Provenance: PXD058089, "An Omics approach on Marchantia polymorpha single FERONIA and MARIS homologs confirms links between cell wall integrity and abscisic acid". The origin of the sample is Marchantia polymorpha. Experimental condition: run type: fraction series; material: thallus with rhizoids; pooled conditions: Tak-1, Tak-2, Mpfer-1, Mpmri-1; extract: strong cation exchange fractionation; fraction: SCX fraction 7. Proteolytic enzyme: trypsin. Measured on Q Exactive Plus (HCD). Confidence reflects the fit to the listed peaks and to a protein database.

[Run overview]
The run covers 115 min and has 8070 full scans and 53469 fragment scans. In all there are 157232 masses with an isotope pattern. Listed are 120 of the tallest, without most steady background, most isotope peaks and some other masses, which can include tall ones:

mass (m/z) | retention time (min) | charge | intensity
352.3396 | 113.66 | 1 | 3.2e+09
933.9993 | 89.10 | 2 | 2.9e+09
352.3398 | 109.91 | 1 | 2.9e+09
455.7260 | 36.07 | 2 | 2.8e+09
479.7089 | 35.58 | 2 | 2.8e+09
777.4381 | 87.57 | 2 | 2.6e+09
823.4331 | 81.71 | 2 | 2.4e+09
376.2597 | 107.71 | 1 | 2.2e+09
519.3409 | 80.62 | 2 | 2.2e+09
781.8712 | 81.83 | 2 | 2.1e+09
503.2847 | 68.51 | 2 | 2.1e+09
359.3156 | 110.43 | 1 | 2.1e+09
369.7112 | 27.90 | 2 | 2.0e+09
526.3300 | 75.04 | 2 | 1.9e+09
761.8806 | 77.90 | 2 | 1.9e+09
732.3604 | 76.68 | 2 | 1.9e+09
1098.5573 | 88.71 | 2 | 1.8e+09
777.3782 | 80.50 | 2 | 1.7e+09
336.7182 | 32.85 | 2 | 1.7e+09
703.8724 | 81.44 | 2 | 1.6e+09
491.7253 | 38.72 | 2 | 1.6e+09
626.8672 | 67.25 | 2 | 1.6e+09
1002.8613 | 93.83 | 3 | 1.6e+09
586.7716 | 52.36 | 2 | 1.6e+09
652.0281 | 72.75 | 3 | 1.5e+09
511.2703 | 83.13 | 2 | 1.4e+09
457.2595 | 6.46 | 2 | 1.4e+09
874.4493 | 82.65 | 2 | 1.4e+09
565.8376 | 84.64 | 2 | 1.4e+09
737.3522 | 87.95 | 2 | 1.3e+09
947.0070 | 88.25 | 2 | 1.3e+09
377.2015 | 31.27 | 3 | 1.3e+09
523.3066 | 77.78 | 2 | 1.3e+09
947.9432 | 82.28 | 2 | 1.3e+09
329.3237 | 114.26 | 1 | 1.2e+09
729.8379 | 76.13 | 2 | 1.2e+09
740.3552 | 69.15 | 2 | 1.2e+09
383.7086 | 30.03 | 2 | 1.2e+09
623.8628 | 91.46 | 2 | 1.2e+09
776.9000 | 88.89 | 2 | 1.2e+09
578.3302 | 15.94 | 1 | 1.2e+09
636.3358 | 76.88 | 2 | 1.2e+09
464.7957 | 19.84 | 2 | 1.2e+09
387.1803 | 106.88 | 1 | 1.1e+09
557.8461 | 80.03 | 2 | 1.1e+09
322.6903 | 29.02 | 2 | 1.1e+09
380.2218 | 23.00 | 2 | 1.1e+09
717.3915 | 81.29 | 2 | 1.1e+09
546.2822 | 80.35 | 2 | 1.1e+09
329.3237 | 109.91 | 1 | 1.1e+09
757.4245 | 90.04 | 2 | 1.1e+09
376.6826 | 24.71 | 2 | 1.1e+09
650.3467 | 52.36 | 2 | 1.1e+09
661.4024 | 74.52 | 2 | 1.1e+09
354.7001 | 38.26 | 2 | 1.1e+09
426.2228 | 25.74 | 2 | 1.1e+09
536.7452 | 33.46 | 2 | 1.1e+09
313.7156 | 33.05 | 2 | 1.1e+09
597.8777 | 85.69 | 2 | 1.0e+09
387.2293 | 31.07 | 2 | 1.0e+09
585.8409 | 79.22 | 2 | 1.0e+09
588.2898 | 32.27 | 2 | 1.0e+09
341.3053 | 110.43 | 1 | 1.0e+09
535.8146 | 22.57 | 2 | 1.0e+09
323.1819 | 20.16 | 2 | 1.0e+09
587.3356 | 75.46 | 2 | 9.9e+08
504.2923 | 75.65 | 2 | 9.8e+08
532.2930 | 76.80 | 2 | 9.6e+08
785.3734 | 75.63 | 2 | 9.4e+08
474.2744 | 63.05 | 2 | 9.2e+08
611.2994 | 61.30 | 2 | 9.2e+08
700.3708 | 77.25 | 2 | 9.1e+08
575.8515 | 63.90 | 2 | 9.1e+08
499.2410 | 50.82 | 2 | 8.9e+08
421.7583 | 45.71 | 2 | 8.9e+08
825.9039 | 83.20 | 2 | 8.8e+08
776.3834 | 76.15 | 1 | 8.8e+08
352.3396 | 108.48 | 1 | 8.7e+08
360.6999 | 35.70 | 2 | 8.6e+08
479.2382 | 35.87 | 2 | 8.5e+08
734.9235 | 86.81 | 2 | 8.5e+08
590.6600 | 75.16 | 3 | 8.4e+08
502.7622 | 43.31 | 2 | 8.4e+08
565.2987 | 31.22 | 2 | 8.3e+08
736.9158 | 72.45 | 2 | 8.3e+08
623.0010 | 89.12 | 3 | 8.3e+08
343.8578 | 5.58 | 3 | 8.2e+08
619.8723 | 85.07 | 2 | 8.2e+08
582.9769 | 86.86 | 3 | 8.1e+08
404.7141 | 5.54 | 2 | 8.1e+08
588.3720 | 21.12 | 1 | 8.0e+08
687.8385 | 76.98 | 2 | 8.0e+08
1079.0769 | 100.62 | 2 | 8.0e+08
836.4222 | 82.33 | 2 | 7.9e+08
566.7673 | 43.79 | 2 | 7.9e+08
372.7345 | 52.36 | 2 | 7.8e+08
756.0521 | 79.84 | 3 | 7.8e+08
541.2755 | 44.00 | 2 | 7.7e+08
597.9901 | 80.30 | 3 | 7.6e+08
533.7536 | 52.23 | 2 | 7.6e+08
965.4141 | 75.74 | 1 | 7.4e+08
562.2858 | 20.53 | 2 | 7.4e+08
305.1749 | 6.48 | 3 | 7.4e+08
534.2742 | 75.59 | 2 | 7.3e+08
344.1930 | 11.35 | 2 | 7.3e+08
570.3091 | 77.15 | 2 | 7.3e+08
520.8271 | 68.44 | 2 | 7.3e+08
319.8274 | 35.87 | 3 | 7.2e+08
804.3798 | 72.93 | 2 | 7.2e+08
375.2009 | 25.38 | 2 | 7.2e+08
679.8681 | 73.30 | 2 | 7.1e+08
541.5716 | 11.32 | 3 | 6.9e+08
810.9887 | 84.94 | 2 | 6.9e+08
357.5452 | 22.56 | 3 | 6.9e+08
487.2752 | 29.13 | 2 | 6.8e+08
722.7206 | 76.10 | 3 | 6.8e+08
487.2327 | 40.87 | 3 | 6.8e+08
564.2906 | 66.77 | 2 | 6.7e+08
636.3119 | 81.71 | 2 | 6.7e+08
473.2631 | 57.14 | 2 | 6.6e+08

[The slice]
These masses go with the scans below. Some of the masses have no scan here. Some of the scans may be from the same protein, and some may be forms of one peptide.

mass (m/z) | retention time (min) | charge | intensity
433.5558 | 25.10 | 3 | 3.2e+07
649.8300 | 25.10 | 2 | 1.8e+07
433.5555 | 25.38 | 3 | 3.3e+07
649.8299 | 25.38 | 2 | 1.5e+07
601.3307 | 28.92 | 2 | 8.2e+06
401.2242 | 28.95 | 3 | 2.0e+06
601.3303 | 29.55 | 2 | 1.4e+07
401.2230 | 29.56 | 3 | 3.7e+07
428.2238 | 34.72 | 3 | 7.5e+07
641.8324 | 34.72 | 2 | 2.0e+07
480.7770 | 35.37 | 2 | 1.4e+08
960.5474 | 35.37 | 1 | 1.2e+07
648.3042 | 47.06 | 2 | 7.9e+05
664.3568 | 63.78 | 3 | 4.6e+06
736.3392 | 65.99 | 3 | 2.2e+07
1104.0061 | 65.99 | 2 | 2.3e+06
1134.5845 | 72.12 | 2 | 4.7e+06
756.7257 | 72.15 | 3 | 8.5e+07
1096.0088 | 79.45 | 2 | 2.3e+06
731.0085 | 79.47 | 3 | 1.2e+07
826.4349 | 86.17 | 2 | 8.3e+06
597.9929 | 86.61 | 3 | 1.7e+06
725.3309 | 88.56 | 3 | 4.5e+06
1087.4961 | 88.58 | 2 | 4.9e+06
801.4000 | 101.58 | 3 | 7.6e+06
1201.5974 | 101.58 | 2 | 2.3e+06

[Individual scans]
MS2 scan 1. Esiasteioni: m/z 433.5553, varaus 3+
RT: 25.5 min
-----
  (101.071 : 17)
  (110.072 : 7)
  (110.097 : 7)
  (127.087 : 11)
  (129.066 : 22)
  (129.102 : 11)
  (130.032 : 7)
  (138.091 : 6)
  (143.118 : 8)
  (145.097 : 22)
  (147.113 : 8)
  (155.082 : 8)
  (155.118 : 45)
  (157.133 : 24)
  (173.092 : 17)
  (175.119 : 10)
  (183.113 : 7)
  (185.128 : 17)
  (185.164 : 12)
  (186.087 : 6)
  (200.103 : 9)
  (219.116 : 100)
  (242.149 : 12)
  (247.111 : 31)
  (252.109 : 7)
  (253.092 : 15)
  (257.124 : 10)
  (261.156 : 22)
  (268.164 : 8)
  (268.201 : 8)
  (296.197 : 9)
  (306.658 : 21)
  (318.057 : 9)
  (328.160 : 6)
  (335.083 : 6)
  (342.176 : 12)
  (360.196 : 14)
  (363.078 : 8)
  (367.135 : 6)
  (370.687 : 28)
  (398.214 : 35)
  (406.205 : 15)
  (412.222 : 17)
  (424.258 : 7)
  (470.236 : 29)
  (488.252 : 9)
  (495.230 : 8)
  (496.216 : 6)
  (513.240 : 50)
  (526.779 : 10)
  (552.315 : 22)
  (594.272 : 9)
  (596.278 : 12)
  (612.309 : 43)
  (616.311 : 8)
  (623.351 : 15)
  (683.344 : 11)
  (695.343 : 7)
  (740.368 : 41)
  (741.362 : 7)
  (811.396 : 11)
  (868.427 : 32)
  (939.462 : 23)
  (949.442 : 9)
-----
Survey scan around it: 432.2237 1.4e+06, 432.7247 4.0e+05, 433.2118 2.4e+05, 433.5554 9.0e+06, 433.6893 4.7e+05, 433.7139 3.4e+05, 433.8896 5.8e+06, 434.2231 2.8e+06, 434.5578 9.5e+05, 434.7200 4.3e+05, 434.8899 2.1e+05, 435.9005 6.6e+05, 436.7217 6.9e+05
Matched peaks:
147.113: y1 +K
261.156: y2 +N
398.214: y3 +H
513.240: y4 +D
257.124: y4^2
612.309: y5 +V
306.658: y5^2
683.344: y6 +A
342.176: y6^2
740.368: y7 +G
370.687: y7^2
406.205: y8^2 +A
868.427: y9 +G
939.462: y10 +A
470.236: y10^2
526.779: y11^2 +I
247.111: b2 +M[Oxidation]V
360.196: b3 +I
488.252: b5 +AG
616.311: b7 +AG
129.102: y1-H2O
495.230: y4-H2O
496.216: y4-NH3
183.113: b2-CH4SO
296.197: b3-CH4SO
552.315: b7-CH4SO
623.351: b8-CH4SO
219.116: a2
412.222: precursor-CH4SO^3
101.071: int. AG-CO
129.066: int. AG
157.133: int. IA-CO
185.128: int. IA
186.087: int. GAG
200.103: int. AGA
242.149: int. IAG
252.109: int. HN
253.092: int. DH
367.135: int. DHN
110.072: H immonium
Likeliest peptide: M[Oxidation]VIAGAGAVDHNK
Conf.: 99%
From: mitochondrial processing peptidase (AXG93_3873s1270, A0A176VI01)

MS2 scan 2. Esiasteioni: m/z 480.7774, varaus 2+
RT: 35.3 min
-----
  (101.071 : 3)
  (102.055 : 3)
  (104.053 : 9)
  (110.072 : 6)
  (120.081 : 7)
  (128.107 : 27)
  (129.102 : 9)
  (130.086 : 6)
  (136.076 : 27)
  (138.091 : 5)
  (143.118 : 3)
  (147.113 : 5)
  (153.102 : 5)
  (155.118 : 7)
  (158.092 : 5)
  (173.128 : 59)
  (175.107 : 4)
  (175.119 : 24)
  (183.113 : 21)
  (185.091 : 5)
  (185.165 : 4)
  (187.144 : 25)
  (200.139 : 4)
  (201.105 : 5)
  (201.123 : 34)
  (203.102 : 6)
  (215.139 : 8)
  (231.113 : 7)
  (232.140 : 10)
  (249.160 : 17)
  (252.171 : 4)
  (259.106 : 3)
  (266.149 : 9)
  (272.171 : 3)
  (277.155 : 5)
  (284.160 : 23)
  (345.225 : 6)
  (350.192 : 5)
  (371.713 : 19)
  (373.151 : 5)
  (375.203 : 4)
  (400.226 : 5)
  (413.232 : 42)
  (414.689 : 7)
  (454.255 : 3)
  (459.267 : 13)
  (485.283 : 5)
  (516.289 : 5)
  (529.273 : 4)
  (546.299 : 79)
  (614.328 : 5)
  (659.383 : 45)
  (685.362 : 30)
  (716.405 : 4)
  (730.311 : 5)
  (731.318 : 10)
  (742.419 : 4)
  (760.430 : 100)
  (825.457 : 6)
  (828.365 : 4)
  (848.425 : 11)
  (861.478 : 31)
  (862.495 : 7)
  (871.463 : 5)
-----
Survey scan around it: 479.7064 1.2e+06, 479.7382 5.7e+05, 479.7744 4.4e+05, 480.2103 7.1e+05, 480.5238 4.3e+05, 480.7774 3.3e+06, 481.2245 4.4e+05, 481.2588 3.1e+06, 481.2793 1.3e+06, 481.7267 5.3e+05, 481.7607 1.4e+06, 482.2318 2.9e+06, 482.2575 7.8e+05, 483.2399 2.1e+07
Matched peaks:
175.119: y1 +R
345.225: y3 +GL
459.267: y4 +N
546.299: y5 +S
659.383: y6 +L
760.430: y7 +T
861.478: y8 +T
201.123: b2 +VT
158.092: y1-NH3
529.273: y5-NH3
742.419: y7-H2O
371.713: y7-H2O^2
183.113: b2-H2O
284.160: b3-H2O
173.128: a2
175.107: int. TT-CO
185.091: int. TT-H2O
187.144: int. TL-CO
203.102: int. TT
215.139: int. TL
259.106: int. SNG
Likeliest peptide: VTTLSNGLR
Conf.: 99%
From: mitochondrial processing peptidase (AXG93_3873s1270, A0A176VI01)

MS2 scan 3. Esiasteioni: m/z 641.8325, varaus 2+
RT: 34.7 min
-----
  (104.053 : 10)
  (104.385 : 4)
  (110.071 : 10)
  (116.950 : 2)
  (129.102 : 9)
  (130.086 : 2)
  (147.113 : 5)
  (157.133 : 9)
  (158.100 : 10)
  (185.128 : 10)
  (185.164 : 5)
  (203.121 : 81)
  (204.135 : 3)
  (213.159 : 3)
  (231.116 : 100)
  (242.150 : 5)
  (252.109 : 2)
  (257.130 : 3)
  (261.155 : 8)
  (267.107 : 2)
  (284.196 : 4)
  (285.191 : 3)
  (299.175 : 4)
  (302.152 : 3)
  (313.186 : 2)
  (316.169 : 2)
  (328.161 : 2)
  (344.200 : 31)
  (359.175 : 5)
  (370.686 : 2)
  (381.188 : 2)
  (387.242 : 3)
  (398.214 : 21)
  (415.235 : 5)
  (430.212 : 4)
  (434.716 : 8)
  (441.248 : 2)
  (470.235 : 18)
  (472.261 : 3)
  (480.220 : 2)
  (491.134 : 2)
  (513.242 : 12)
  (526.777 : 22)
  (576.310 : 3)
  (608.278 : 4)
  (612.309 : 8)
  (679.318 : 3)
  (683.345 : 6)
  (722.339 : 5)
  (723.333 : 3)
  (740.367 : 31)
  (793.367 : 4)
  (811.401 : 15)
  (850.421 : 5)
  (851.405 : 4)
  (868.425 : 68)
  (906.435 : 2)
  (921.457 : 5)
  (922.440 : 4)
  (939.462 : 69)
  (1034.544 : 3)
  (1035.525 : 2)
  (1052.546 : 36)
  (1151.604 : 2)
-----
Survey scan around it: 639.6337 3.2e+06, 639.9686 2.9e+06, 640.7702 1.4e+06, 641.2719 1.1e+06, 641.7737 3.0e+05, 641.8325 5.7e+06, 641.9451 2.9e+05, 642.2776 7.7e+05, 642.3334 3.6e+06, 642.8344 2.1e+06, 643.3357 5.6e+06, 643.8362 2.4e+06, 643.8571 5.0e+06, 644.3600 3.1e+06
Compared with scan 1, this peptide measures about 15.99 Da lighter. Shared peaks include that scan's y5, y6, y7, y7^2, y9, y10, y10^2 and y11^2. Moved by the same mass: that scan's b2 to 231.116, b3 to 344.200, b5 to 472.261.
Matched peaks:
147.113: y1 +K
261.155: y2 +N
398.214: y3 +H
513.242: y4 +D
612.309: y5 +V
683.345: y6 +A
740.367: y7 +G
370.686: y7^2
811.401: y8 +A
868.425: y9 +G
434.716: y9^2
939.462: y10 +A
470.235: y10^2
1052.546: y11 +I
526.777: y11^2
1151.604: y12 +V
576.310: y12^2
231.116: b2 +MV
344.200: b3 +I
415.235: b4 +A
472.261: b5 +G
129.102: y1-H2O
130.086: y1-NH3
381.188: y3-NH3
723.333: y7-NH3
850.421: y9-H2O
851.405: y9-NH3
921.457: y10-H2O
922.440: y10-NH3
1034.544: y11-H2O
1035.525: y11-NH3
203.121: a2
387.242: a4
157.133: int. IA-CO
185.128: int. IA
185.164: int. VI-CO
213.159: int. VI
242.150: int. IAG
252.109: int. HN
284.196: int. VIA
313.186: int. IAGA
104.053: M immonium
110.071: H immonium
Likeliest peptide: MVIAGAGAVDHNK
Conf.: 99%
From: mitochondrial processing peptidase (AXG93_3873s1270, A0A176VI01)

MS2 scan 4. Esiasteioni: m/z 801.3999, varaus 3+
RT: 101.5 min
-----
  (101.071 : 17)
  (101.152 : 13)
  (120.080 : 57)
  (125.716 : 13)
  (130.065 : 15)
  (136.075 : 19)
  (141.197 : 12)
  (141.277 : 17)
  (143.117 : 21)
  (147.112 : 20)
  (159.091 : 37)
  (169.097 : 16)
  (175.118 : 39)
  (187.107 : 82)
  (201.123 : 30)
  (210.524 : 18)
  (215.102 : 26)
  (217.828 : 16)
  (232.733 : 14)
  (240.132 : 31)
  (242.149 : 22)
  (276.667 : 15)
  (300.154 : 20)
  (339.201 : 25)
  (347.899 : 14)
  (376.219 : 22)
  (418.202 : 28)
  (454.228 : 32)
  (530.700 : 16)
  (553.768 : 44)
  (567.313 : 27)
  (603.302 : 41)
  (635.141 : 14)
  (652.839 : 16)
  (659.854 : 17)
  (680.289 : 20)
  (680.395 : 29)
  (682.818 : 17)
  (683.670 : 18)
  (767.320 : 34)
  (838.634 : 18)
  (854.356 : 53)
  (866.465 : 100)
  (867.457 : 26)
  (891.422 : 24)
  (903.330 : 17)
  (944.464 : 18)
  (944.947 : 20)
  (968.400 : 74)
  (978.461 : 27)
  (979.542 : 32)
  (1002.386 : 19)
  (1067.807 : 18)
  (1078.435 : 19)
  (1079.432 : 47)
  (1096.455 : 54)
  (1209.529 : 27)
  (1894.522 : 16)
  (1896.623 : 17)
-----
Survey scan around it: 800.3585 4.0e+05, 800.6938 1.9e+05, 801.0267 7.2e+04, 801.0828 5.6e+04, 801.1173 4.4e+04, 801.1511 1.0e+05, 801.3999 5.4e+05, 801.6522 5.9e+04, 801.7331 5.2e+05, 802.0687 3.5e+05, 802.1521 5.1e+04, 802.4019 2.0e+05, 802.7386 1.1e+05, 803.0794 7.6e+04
Matched peaks:
175.118: y1 +R
418.202: y3 +QD
680.289: y5 +FD
767.320: y6 +S
854.356: y7 +S
968.400: y8 +N
1096.455: y9 +Q
1209.529: y10 +L
215.102: b2 +DV
454.228: b5 +PAA
1078.435: y9-H2O
1079.432: y9-NH3
187.107: a2
240.132: int. PAA
242.149: int. AAV
300.154: int. LAD
339.201: int. VPAA
567.313: int. PAAVDI
101.071: Q immonium
120.080: F immonium
Likeliest peptide: DVPAAVDILADILQNSSFDQDR
Conf.: 90%
From: mitochondrial processing peptidase (AXG93_3873s1270, A0A176VI01)

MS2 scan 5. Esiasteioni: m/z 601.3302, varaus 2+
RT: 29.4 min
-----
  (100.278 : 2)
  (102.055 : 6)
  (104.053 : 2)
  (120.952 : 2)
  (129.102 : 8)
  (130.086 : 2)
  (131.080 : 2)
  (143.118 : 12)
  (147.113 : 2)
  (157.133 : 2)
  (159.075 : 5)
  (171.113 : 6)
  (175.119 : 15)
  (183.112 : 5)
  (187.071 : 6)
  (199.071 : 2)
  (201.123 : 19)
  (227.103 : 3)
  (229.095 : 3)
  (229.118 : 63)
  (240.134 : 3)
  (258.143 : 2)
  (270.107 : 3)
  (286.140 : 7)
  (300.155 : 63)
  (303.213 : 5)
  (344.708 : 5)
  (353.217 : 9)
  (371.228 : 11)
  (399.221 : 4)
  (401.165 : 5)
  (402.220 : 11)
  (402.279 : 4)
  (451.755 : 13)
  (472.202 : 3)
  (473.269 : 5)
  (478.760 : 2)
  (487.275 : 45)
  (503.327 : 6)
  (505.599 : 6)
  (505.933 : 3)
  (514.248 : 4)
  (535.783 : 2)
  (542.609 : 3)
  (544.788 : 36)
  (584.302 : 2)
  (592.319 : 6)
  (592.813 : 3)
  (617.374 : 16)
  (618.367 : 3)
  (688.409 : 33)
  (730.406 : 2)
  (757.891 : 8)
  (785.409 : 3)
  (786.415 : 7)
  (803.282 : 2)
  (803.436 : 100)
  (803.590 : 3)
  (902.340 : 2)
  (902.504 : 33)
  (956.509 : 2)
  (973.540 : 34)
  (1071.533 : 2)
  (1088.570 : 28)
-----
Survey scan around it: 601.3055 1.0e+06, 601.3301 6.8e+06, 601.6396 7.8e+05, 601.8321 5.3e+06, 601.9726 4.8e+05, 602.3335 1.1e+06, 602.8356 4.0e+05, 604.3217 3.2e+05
Matched peaks:
175.119: y1 +R
303.213: y2 +K
402.279: y3 +V
503.327: y4 +T
617.374: y5 +N
688.409: y6 +A
344.708: y6^2
803.436: y7 +D
402.220: y7^2
902.504: y8 +V
451.755: y8^2
973.540: y9 +A
487.275: y9^2
1088.570: y10 +D
544.788: y10^2
229.118: b2 +ID
300.155: b3 +A
399.221: b4 +V
514.248: b5 +D
786.415: y7-NH3
956.509: y9-NH3
478.760: y9-NH3^2
1071.533: y10-NH3
535.783: y10-H2O^2
201.123: a2
371.228: a4
592.319: precursor-H2O^2
592.813: precursor-NH3^2
143.118: int. AV-CO
159.075: int. DA-CO
171.113: int. AV
187.071: int. DA
286.140: int. DAV
401.165: int. DAVD
Likeliest peptide: IDAVDANTVKR
Conf.: 99%
From: mitochondrial processing peptidase (AXG93_3873s1270, A0A176VI01)

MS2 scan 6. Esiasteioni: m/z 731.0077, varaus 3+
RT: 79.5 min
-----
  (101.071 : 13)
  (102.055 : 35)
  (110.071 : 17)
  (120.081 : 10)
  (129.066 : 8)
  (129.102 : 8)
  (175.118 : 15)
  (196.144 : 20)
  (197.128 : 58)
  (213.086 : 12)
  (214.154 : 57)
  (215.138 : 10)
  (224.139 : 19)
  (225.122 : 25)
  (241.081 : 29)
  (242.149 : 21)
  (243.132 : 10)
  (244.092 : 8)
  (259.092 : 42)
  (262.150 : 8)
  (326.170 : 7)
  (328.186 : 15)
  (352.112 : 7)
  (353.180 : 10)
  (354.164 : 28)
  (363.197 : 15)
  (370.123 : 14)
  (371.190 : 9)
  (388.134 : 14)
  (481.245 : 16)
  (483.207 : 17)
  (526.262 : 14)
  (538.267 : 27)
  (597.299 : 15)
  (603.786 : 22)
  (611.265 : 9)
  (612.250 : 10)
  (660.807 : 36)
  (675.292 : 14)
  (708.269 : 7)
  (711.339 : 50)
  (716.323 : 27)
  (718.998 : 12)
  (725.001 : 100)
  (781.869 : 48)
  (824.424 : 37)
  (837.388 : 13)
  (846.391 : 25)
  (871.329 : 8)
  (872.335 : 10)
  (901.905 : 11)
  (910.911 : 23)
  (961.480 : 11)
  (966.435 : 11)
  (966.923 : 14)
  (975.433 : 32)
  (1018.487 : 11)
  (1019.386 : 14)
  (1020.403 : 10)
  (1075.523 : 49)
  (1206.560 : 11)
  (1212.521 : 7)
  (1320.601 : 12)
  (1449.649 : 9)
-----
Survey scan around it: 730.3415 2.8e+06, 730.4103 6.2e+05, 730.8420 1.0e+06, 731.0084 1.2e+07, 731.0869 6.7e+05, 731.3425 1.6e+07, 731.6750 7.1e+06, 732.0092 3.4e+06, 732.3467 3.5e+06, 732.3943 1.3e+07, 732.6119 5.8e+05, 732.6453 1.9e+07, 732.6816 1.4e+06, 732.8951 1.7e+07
Matched peaks:
175.118: y1 +R
262.150: y2 +S
363.197: y3 +T
526.262: y4 +Y
597.299: y5 +A
711.339: y6 +N
824.424: y7 +L
961.480: y8 +H
481.245: y8^2
1075.523: y10 +GG
538.267: y10^2
1206.560: y11 +M
603.786: y11^2
1320.601: y12 +N
660.807: y12^2
1449.649: y13 +E
781.869: y14^2 +I
846.391: y15^2 +E
910.911: y16^2 +E
975.433: y17^2 +E
242.149: b2 +QL
371.190: b3 +E
716.323: y13-H2O^2
837.388: y15-H2O^2
901.905: y16-H2O^2
966.435: y17-H2O^2
966.923: y17-NH3^2
224.139: b2-H2O
225.122: b2-NH3
353.180: b3-H2O
354.164: b3-NH3
483.207: b4-NH3
611.265: b5-H2O
612.250: b5-NH3
1212.521: b11-H2O
675.292: b12-H2O^2
101.071: a1
214.154: a2
725.001: precursor-H2O^3
215.138: int. LE-CO
241.081: int. EE-H2O
243.132: int. LE
244.092: int. EN
259.092: int. EE
370.123: int. EEE-H2O
388.134: int. EEE
102.055: E immonium
110.071: H immonium
Likeliest peptide: QLEEEIENMGGHLNAYTSR
Conf.: 99%
From: mitochondrial processing peptidase (AXG93_3873s1270, A0A176VI01)

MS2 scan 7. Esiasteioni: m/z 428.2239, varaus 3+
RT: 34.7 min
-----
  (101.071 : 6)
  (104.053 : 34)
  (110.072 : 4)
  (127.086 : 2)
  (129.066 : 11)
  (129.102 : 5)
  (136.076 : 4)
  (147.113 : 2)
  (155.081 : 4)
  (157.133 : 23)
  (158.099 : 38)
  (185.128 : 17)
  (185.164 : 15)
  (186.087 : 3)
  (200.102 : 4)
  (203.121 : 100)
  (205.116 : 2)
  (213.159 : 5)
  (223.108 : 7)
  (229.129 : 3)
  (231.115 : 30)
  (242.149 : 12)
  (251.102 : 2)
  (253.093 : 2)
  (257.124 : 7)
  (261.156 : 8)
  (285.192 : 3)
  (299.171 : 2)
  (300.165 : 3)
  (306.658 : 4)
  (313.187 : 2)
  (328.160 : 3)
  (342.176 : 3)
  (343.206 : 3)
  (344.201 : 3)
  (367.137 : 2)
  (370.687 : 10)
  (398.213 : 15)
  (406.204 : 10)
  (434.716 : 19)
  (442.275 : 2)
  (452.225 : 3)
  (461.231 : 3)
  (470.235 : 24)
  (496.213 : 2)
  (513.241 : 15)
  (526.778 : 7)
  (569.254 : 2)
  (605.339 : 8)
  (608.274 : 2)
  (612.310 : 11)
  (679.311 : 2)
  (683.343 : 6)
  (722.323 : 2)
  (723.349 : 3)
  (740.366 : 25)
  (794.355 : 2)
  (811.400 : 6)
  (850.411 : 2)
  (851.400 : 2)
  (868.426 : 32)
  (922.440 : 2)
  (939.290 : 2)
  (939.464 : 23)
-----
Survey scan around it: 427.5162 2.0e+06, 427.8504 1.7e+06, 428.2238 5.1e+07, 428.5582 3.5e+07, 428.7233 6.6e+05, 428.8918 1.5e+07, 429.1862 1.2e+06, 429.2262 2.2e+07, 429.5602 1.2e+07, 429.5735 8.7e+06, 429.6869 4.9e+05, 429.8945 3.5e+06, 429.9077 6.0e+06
Same neutral mass as scan 3, in a different charge state and at about the same time. The peaks in common include scan 3's y7, y7^2, y8, y9, y9^2, y10, y10^2 and y11^2.
Matched peaks:
147.113: y1 +K
261.156: y2 +N
398.213: y3 +H
513.241: y4 +D
257.124: y4^2
612.310: y5 +V
306.658: y5^2
683.343: y6 +A
342.176: y6^2
740.366: y7 +G
370.687: y7^2
811.400: y8 +A
406.204: y8^2
868.426: y9 +G
434.716: y9^2
939.464: y10 +A
470.235: y10^2
526.778: y11^2 +I
231.115: b2 +MV
344.201: b3 +I
129.102: y1-H2O
496.213: y4-NH3
850.411: y9-H2O
851.400: y9-NH3
922.440: y10-NH3
461.231: y10-H2O^2
203.121: a2
101.071: int. AG-CO
129.066: int. AG
157.133: int. IA-CO
185.128: int. IA
185.164: int. VI-CO
186.087: int. GAG
200.102: int. AGA
213.159: int. VI
242.149: int. IAG
253.093: int. DH
299.171: int. AGAV
313.187: int. IAGA
367.137: int. DHN
104.053: M immonium
110.072: H immonium
Likeliest peptide: MVIAGAGAVDHNK
Conf.: 99%
From: mitochondrial processing peptidase (AXG93_3873s1270, A0A176VI01)

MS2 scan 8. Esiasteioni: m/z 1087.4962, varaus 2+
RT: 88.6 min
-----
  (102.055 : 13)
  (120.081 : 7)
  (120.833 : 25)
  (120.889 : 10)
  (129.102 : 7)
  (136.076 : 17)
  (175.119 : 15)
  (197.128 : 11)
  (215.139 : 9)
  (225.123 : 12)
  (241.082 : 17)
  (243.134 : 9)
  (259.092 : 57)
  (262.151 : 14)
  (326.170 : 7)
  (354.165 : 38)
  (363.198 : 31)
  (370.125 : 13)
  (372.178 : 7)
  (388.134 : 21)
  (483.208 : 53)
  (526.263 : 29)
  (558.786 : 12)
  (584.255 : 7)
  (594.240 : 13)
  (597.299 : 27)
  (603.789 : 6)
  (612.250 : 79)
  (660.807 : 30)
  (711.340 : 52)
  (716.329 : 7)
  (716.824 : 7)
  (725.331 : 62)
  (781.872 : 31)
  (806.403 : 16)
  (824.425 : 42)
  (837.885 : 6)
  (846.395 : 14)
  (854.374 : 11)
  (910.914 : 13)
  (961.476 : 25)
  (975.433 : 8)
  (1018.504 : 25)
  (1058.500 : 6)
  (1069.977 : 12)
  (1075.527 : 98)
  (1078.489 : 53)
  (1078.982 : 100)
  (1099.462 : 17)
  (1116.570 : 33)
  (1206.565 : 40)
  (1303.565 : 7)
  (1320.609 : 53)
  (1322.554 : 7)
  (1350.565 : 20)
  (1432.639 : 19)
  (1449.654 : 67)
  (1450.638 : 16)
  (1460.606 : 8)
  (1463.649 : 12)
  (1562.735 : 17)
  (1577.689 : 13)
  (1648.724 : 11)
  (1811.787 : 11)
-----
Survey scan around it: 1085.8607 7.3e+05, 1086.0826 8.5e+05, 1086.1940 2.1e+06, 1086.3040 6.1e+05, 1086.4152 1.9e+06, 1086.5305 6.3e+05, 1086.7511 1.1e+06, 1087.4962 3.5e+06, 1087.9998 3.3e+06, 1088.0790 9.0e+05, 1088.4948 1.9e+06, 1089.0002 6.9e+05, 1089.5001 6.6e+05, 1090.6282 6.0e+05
Compared with scan 6, this peptide measures about 17.02 Da lighter. The peaks in common include scan 6's y11^2, y12, y12^2, y13, y14^2, y15^2, y16^2 and y17^2. Moved by the same mass: that scan's b2 to 225.123, b3 to 354.165.
Matched peaks:
175.119: y1 +R
262.151: y2 +S
363.198: y3 +T
526.263: y4 +Y
597.299: y5 +A
711.340: y6 +N
824.425: y7 +L
961.476: y8 +H
1018.504: y9 +G
1075.527: y10 +G
1206.565: y11 +M
603.789: y11^2
1320.609: y12 +N
660.807: y12^2
1449.654: y13 +E
1562.735: y14 +I
781.872: y14^2
846.395: y15^2 +E
910.914: y16^2 +E
975.433: y17^2 +E
225.123: b2 +[Gln->pyro-Glu]-QL
354.165: b3 +E
483.208: b4 +E
612.250: b5 +E
725.331: b6 +I
854.374: b7 +E
1099.462: b9 +NM
1350.565: b12 +GGH
1463.649: b13 +L
1577.689: b14 +N
1648.724: b15 +A
1811.787: b16 +Y
1058.500: y10-NH3
716.329: y13-H2O^2
716.824: y13-NH3^2
837.885: y15-NH3^2
594.240: b5-H2O
197.128: a2
326.170: a3
584.255: a5
1078.489: precursor-H2O^2
1078.982: precursor-NH3^2
215.139: int. LE-CO
241.082: int. EE-H2O
243.134: int. LE
259.092: int. EE
370.125: int. EEE-H2O
372.178: int. LEE
388.134: int. EEE
102.055: E immonium
136.076: Y immonium
Likeliest peptide: [Gln->pyro-Glu]-QLEEEIENMGGHLNAYTSR
Conf.: 99%
From: mitochondrial processing peptidase (AXG93_3873s1270, A0A176VI01)

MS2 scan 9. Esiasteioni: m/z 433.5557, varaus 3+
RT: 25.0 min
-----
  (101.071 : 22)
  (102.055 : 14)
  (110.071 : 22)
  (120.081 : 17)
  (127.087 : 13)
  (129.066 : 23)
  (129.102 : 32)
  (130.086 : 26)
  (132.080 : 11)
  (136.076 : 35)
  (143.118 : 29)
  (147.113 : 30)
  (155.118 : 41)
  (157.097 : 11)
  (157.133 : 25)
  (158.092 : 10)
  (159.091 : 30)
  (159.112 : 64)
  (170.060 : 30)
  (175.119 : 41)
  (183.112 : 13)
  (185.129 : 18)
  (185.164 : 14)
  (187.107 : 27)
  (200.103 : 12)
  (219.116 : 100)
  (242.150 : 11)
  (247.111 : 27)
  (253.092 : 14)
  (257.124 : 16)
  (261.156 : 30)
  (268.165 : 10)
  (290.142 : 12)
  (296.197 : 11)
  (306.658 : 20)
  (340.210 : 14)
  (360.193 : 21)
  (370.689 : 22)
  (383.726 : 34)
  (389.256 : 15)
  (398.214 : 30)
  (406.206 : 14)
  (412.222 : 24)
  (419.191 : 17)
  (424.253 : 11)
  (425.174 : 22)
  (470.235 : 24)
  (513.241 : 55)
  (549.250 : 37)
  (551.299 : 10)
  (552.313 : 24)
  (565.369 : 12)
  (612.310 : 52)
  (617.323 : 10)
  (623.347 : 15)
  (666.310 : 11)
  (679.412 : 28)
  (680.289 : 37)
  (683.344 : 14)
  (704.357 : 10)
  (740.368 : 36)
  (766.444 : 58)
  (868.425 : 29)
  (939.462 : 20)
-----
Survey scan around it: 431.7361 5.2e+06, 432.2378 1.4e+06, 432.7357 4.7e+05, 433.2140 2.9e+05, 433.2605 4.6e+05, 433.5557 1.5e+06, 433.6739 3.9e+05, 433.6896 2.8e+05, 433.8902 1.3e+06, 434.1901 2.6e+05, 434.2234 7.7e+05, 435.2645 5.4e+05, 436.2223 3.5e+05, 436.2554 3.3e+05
The same precursor as scan 1. Recurring here: scan 1's y5^2, y6, y7, y7^2, y8^2, y9, y10 and y10^2.
Matched peaks:
147.113: y1 +K
261.156: y2 +N
398.214: y3 +H
513.241: y4 +D
257.124: y4^2
612.310: y5 +V
306.658: y5^2
683.344: y6 +A
740.368: y7 +G
370.689: y7^2
406.206: y8^2 +A
868.425: y9 +G
939.462: y10 +A
470.235: y10^2
247.111: b2 +M[Oxidation]V
360.193: b3 +I
129.102: y1-H2O
130.086: y1-NH3
183.112: b2-CH4SO
296.197: b3-CH4SO
424.253: b5-CH4SO
552.313: b7-CH4SO
623.347: b8-CH4SO
219.116: a2
412.222: precursor-CH4SO^3
200.103: int. AGA
242.150: int. IAG
110.071: H immonium
Likeliest peptide: M[Oxidation]VIAGAGAVDHNK
Conf.: 99%
From: mitochondrial processing peptidase (AXG93_3873s1270, A0A176VI01)

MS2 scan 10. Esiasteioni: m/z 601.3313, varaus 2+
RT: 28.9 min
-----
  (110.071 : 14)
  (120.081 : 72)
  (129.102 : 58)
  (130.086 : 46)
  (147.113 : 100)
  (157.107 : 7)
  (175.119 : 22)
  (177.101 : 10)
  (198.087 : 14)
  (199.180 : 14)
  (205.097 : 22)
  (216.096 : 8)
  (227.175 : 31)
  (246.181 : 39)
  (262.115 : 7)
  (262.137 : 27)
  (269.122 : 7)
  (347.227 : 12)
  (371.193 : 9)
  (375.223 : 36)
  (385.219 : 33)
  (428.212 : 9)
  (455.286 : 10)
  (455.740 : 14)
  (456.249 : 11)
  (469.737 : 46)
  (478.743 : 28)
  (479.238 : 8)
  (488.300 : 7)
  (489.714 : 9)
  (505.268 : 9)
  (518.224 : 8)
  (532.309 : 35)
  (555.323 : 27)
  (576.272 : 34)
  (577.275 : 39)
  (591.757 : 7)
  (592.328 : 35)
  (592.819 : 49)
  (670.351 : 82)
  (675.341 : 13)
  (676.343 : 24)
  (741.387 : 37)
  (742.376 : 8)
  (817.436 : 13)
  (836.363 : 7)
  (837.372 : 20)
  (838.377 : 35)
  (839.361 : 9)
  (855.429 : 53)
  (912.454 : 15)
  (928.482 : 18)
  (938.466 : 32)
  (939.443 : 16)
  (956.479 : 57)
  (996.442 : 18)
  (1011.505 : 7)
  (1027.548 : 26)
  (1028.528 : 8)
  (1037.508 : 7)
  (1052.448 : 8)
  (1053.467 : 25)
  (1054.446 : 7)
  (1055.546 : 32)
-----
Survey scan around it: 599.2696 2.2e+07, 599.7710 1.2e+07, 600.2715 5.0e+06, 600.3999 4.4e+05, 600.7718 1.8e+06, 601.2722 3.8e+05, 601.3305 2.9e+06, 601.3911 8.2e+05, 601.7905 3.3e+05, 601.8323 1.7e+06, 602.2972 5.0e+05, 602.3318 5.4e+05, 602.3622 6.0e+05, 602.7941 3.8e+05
Matched peaks:
147.113: y1 +K
246.181: y2 +V
347.227: y3 +T
532.309: y5 +AN
817.436: y8 +AVD
385.219: b3 +RID
555.323: b5 +AV
670.351: b6 +D
741.387: b7 +A
371.193: b7^2
855.429: b8 +N
956.479: b9 +T
478.743: b9^2
1055.546: b10 +V
129.102: y1-H2O
130.086: y1-NH3
1027.548: y10-H2O
1028.528: y10-NH3
938.466: b9-H2O
939.443: b9-NH3
469.737: b9-H2O^2
928.482: a9
592.328: precursor-H2O^2
592.819: precursor-NH3^2
198.087: int. NT-H2O
216.096: int. NT
Likeliest peptide: RIDAVDANTVK
Conf.: 99%
From: mitochondrial processing peptidase (AXG93_3873s1270, A0A176VI01)

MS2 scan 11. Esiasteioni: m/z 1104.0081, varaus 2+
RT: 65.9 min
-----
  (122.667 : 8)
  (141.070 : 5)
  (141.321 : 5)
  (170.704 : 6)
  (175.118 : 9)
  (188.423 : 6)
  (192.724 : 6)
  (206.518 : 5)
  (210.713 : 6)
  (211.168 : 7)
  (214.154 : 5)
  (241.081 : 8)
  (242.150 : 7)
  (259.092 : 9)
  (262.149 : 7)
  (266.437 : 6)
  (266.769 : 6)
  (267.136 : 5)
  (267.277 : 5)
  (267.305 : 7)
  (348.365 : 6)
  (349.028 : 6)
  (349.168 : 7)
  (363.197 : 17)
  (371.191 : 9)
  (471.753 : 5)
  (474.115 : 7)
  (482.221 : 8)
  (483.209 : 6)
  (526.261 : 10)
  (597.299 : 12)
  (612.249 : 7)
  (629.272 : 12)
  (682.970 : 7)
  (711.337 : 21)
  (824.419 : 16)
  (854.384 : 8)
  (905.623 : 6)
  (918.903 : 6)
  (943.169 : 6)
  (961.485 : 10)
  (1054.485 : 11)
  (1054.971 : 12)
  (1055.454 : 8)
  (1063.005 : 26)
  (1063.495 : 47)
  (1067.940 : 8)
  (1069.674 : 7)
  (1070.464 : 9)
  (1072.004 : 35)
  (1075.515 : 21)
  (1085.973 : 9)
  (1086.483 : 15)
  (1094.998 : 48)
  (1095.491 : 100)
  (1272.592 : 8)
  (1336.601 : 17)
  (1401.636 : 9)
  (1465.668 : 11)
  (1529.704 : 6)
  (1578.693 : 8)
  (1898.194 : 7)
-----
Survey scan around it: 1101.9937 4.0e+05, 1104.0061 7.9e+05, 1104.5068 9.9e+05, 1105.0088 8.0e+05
Against scan 6, this peptide measures about 16.00 Da heavier. The peaks in common include that scan's y2, y3, y4, y5, y6, y7, y8 and y10. Shifted by that mass, divided by the ion's charge: scan 6's y12 to 1336.601, y13 to 1465.668, y15^2 to 854.384, y16^2 to 918.903.
Matched peaks:
175.118: y1 +R
262.149: y2 +S
363.197: y3 +T
526.261: y4 +Y
597.299: y5 +A
711.337: y6 +N
824.419: y7 +L
961.485: y8 +H
1075.515: y10 +GG
1336.601: y12 +NM[Oxidation]
1465.668: y13 +E
854.384: y15^2 +EI
918.903: y16^2 +E
242.150: b2 +QL
371.191: b3 +E
629.272: b5 +EE
1401.636: y13-CH4SO
482.221: b4-H2O
483.209: b4-NH3
612.249: b5-NH3
214.154: a2
1072.004: precursor-CH4SO^2
1094.998: precursor-H2O^2
1095.491: precursor-NH3^2
241.081: int. EE-H2O
259.092: int. EE
Likeliest peptide: QLEEEIENM[Oxidation]GGHLNAYTSR
Conf.: 99%
From: mitochondrial processing peptidase (AXG93_3873s1270, A0A176VI01)

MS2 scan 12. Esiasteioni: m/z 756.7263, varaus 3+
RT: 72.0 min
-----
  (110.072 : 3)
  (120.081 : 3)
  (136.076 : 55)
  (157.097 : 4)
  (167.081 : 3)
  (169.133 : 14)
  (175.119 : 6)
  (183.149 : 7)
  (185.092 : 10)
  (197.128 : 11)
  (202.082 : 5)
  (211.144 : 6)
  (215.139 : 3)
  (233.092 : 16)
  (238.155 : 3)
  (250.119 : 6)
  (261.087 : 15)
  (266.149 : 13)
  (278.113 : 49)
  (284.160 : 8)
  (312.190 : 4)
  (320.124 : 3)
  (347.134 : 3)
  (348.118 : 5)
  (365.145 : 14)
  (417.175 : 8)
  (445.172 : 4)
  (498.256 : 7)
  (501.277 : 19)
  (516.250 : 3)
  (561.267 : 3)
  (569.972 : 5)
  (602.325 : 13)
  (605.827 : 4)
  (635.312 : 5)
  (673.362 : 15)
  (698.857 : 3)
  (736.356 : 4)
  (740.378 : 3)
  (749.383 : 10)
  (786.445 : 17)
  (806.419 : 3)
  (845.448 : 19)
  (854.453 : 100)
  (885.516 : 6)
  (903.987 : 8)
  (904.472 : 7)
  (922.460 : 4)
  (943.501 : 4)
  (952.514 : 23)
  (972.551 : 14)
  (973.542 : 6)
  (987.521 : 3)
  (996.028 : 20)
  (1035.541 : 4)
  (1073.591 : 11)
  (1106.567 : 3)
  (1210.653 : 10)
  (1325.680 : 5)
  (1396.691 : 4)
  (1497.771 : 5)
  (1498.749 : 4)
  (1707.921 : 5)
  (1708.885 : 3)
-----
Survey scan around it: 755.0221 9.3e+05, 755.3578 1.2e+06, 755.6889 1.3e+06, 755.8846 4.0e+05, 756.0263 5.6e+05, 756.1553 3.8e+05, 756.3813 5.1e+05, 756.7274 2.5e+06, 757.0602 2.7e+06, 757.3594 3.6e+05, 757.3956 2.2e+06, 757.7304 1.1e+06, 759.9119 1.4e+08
Matched peaks:
175.119: y1 +R
501.277: y4 +PQT
602.325: y5 +T
673.362: y6 +A
786.445: y7 +L
885.516: y8 +V
972.551: y9 +S
1073.591: y10 +T
1210.653: y11 +H
605.827: y11^2
1325.680: y12 +D
698.857: y13^2 +A
1497.771: y14 +T
749.383: y14^2
854.453: y16^2 +PI
903.987: y17^2 +V
952.514: y18^2 +P
996.028: y19^2 +S
278.113: b2 +YN
365.145: b3 +S
561.267: b5 +PV
740.378: y14-H2O^2
845.448: y16-H2O^2
987.521: y19-NH3^2
261.087: b2-NH3
347.134: b3-H2O
348.118: b3-NH3
445.172: b4-NH3
250.119: a2
157.097: int. SP-CO
167.081: int. SP-H2O
169.133: int. PV-CO
183.149: int. PI-CO
185.092: int. SP
197.128: int. PV
202.082: int. NS
211.144: int. PI
215.139: int. IT
266.149: int. SPV-H2O
284.160: int. SPV
312.190: int. PIT
498.256: int. PITAD
635.312: int. PITADH
110.072: H immonium
136.076: Y immonium
Likeliest peptide: YNSPVPITADHTSVLATPQTR
Conf.: 99%
From: mitochondrial processing peptidase (AXG93_3873s1270, A0A176VI01)

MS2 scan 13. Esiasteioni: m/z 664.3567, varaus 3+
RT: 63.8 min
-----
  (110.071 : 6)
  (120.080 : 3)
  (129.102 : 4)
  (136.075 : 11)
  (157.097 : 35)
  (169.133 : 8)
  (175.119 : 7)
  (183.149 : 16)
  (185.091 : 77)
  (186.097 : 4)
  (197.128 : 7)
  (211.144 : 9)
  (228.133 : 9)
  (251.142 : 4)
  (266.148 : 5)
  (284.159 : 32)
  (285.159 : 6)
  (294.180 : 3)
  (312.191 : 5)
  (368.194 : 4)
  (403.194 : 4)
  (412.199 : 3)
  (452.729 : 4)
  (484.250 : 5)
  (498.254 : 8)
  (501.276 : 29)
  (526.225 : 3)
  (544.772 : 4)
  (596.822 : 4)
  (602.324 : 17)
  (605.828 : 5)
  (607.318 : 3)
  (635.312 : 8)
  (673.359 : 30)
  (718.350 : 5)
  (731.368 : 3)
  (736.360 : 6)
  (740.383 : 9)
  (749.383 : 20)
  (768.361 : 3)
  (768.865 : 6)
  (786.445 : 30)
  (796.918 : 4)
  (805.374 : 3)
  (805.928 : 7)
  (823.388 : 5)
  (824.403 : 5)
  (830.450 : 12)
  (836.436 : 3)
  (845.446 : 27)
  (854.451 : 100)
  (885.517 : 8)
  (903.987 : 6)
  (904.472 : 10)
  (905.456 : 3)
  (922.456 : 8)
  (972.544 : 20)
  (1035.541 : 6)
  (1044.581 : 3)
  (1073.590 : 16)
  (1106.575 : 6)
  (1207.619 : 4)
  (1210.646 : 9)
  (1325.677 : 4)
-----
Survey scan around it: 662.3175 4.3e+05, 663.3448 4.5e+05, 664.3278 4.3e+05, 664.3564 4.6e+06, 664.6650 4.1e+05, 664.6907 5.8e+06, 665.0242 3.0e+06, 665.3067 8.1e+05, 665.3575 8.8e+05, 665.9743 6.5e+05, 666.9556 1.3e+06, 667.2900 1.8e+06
Compared with scan 12, the neutral mass is about 277.11 Da lighter. Recurring here: scan 12's y9, y10, y11, y11^2, y12, y14^2, y16^2 and y17^2. Moved by the same mass: scan 12's b5 to 284.159 (b3 here).
Matched peaks:
175.119: y1 +R
501.276: y4 +PQT
251.142: y4^2
602.324: y5 +T
673.359: y6 +A
786.445: y7 +L
885.517: y8 +V
972.544: y9 +S
1073.590: y10 +T
1210.646: y11 +H
605.828: y11^2
1325.677: y12 +D
749.383: y14^2 +TA
805.928: y15^2 +I
854.451: y16^2 +P
903.987: y17^2 +V
185.091: b2 +SP
284.159: b3 +V
484.250: y4-NH3
596.822: y11-H2O^2
740.383: y14-H2O^2
796.918: y15-H2O^2
845.446: y16-H2O^2
266.148: b3-H2O
544.772: b11-H2O^2
157.097: a2
169.133: int. PV-CO
183.149: int. PI-CO
197.128: int. PV
211.144: int. PI
294.180: int. PVP
312.191: int. PIT
498.254: int. PITAD
635.312: int. PITADH
110.071: H immonium
Likeliest peptide: SPVPITADHTSVLATPQTR
Conf.: 99%
From: mitochondrial processing peptidase (AXG93_3873s1270, A0A176VI01)

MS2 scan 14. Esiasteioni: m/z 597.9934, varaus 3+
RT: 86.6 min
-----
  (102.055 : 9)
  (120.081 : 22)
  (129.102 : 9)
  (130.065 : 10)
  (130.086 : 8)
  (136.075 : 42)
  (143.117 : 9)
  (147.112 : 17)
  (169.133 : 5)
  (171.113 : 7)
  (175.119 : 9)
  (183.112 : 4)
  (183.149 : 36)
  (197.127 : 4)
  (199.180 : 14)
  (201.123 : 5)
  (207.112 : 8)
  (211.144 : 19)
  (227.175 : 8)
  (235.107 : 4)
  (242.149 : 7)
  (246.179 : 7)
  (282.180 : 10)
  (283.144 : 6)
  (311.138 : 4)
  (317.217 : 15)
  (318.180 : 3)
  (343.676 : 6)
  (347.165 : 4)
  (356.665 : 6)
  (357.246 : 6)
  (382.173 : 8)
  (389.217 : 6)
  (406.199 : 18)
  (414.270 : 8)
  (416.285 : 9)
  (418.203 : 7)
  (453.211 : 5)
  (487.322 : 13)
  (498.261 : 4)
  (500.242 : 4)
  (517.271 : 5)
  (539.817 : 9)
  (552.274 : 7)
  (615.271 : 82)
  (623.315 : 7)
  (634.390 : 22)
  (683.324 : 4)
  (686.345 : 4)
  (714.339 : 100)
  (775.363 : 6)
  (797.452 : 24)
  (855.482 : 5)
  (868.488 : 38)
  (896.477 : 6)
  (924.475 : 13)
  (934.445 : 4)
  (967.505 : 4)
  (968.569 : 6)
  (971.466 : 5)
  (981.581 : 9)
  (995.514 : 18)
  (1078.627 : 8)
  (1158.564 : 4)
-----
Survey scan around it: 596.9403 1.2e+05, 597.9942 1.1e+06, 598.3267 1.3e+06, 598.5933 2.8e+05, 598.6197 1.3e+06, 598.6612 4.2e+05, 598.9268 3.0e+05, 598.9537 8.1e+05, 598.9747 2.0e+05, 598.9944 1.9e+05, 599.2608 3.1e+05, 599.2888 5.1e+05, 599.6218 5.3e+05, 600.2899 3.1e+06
Matched peaks:
147.112: y1 +K
246.179: y2 +V
317.217: y3 +A
416.285: y4 +V
487.322: y5 +A
634.390: y6 +F
797.452: y7 +Y
868.488: y8 +A
981.581: y9 +L
1078.627: y10 +P
539.817: y10^2
500.242: b4
615.271: b5 +D
714.339: b6 +V
406.199: b7^2 +P
924.475: b8 +L
995.514: b9 +A
498.261: b9^2
1158.564: b10 +Y
129.102: y1-H2O
130.086: y1-NH3
686.345: a6
896.477: precursor^2
143.117: int. AV-CO
169.133: int. VP-CO
171.113: int. AV
183.149: int. PL-CO
197.127: int. VP
207.112: int. AY-CO
211.144: int. PL
235.107: int. AY
242.149: int. AVA
282.180: int. PLA
283.144: int. YF-CO
311.138: int. YF
318.180: int. FAV
382.173: int. AYF
389.217: int. FAVA
453.211: int. AYFA
120.081: F immonium
136.075: Y immonium
Likeliest peptide: IRDDDVPLAYFAVAVK
Conf.: 99%
From: mitochondrial processing peptidase (AXG93_3873s1270, A0A176VI01)

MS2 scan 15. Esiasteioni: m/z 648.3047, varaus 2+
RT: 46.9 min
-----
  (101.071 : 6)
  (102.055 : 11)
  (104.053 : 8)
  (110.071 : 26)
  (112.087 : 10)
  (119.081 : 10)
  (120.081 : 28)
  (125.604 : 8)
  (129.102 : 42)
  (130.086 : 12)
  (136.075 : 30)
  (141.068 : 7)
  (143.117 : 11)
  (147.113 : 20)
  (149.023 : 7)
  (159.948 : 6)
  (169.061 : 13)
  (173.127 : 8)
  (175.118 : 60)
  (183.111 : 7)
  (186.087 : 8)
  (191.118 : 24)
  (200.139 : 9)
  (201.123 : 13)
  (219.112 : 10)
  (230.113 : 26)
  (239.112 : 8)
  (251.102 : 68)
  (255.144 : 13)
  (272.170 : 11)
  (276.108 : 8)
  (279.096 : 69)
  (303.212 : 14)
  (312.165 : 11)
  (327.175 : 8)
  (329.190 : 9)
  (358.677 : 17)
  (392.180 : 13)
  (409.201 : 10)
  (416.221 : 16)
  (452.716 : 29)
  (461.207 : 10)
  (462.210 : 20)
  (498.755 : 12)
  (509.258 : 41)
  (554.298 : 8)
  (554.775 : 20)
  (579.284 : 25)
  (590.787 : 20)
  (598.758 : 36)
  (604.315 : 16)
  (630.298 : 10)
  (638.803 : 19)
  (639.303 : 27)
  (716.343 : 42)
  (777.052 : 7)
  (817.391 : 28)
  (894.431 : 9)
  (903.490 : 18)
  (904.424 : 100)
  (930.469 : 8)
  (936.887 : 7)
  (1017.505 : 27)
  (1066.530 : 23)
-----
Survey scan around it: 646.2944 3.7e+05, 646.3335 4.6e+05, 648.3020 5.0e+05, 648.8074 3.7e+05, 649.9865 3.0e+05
Matched peaks:
175.118: y1 +R
272.170: y2 +P
329.190: y3 +G
416.221: y4 +S
579.284: y5 +Y
716.343: y6 +H
358.677: y6^2
817.391: y7 +T
409.201: y7^2
904.424: y8 +S
452.716: y8^2
1017.505: y9 +I
509.258: y9^2
590.787: y10^2 +Y
279.096: b2 +DY
392.180: b3 +I
255.144: y2-NH3
312.165: y3-NH3
251.102: a2
173.127: int. IS-CO
183.111: int. IS-H2O
201.123: int. IS
239.112: int. TH
110.071: H immonium
112.087: R-NH3 immonium
136.075: Y immonium
Likeliest peptide: DYISTHYSGPR
Conf.: 99%
From: mitochondrial processing peptidase (AXG93_3873s1270, A0A176VI01)

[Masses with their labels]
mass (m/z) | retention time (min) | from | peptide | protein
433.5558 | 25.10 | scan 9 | M[Oxidation]VIAGAGAVDHNK | mitochondrial processing peptidase (A0A176VI01)
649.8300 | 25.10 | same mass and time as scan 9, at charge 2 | M[Oxidation]VIAGAGAVDHNK | mitochondrial processing peptidase (A0A176VI01)
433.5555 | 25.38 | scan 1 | M[Oxidation]VIAGAGAVDHNK | mitochondrial processing peptidase (A0A176VI01)
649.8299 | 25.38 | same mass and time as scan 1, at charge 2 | M[Oxidation]VIAGAGAVDHNK | mitochondrial processing peptidase (A0A176VI01)
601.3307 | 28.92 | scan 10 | RIDAVDANTVK | mitochondrial processing peptidase (A0A176VI01)
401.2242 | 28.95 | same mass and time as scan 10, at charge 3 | RIDAVDANTVK | mitochondrial processing peptidase (A0A176VI01)
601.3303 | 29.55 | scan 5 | IDAVDANTVKR | mitochondrial processing peptidase (A0A176VI01)
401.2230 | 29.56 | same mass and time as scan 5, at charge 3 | IDAVDANTVKR | mitochondrial processing peptidase (A0A176VI01)
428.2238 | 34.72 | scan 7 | MVIAGAGAVDHNK | mitochondrial processing peptidase (A0A176VI01)
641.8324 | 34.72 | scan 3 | MVIAGAGAVDHNK | mitochondrial processing peptidase (A0A176VI01)
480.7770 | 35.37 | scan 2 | VTTLSNGLR | mitochondrial processing peptidase (A0A176VI01)
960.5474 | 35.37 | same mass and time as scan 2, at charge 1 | VTTLSNGLR | mitochondrial processing peptidase (A0A176VI01)
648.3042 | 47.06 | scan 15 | DYISTHYSGPR | mitochondrial processing peptidase (A0A176VI01)
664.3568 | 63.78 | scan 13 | SPVPITADHTSVLATPQTR | mitochondrial processing peptidase (A0A176VI01)
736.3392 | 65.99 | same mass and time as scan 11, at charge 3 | QLEEEIENM[Oxidation]GGHLNAYTSR | mitochondrial processing peptidase (A0A176VI01)
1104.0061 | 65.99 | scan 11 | QLEEEIENM[Oxidation]GGHLNAYTSR | mitochondrial processing peptidase (A0A176VI01)
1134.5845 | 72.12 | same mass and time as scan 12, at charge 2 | YNSPVPITADHTSVLATPQTR | mitochondrial processing peptidase (A0A176VI01)
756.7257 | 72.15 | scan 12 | YNSPVPITADHTSVLATPQTR | mitochondrial processing peptidase (A0A176VI01)
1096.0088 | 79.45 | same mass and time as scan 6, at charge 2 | QLEEEIENMGGHLNAYTSR | mitochondrial processing peptidase (A0A176VI01)
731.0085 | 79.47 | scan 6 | QLEEEIENMGGHLNAYTSR | mitochondrial processing peptidase (A0A176VI01)
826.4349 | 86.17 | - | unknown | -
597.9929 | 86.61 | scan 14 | IRDDDVPLAYFAVAVK | mitochondrial processing peptidase (A0A176VI01)
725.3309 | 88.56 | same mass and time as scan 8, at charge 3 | [Gln->pyro-Glu]-QLEEEIENMGGHLNAYTSR | mitochondrial processing peptidase (A0A176VI01)
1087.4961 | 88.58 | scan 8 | [Gln->pyro-Glu]-QLEEEIENMGGHLNAYTSR | mitochondrial processing peptidase (A0A176VI01)
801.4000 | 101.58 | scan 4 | DVPAAVDILADILQNSSFDQDR | mitochondrial processing peptidase (A0A176VI01)
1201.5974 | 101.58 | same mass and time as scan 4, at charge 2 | DVPAAVDILADILQNSSFDQDR | mitochondrial processing peptidase (A0A176VI01)

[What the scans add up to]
- Scans 1, 2, 3, 4, 5, 6, 7, 8, 9, 10, 11, 12, 13, 14 and 15: 10 peptides of mitochondrial processing peptidase (AXG93_3873s1270, A0A176VI01). These scans cover residues 39-68, 119-137, 150-171, 229-252, 289-304 and 444-455 of its 492 residues.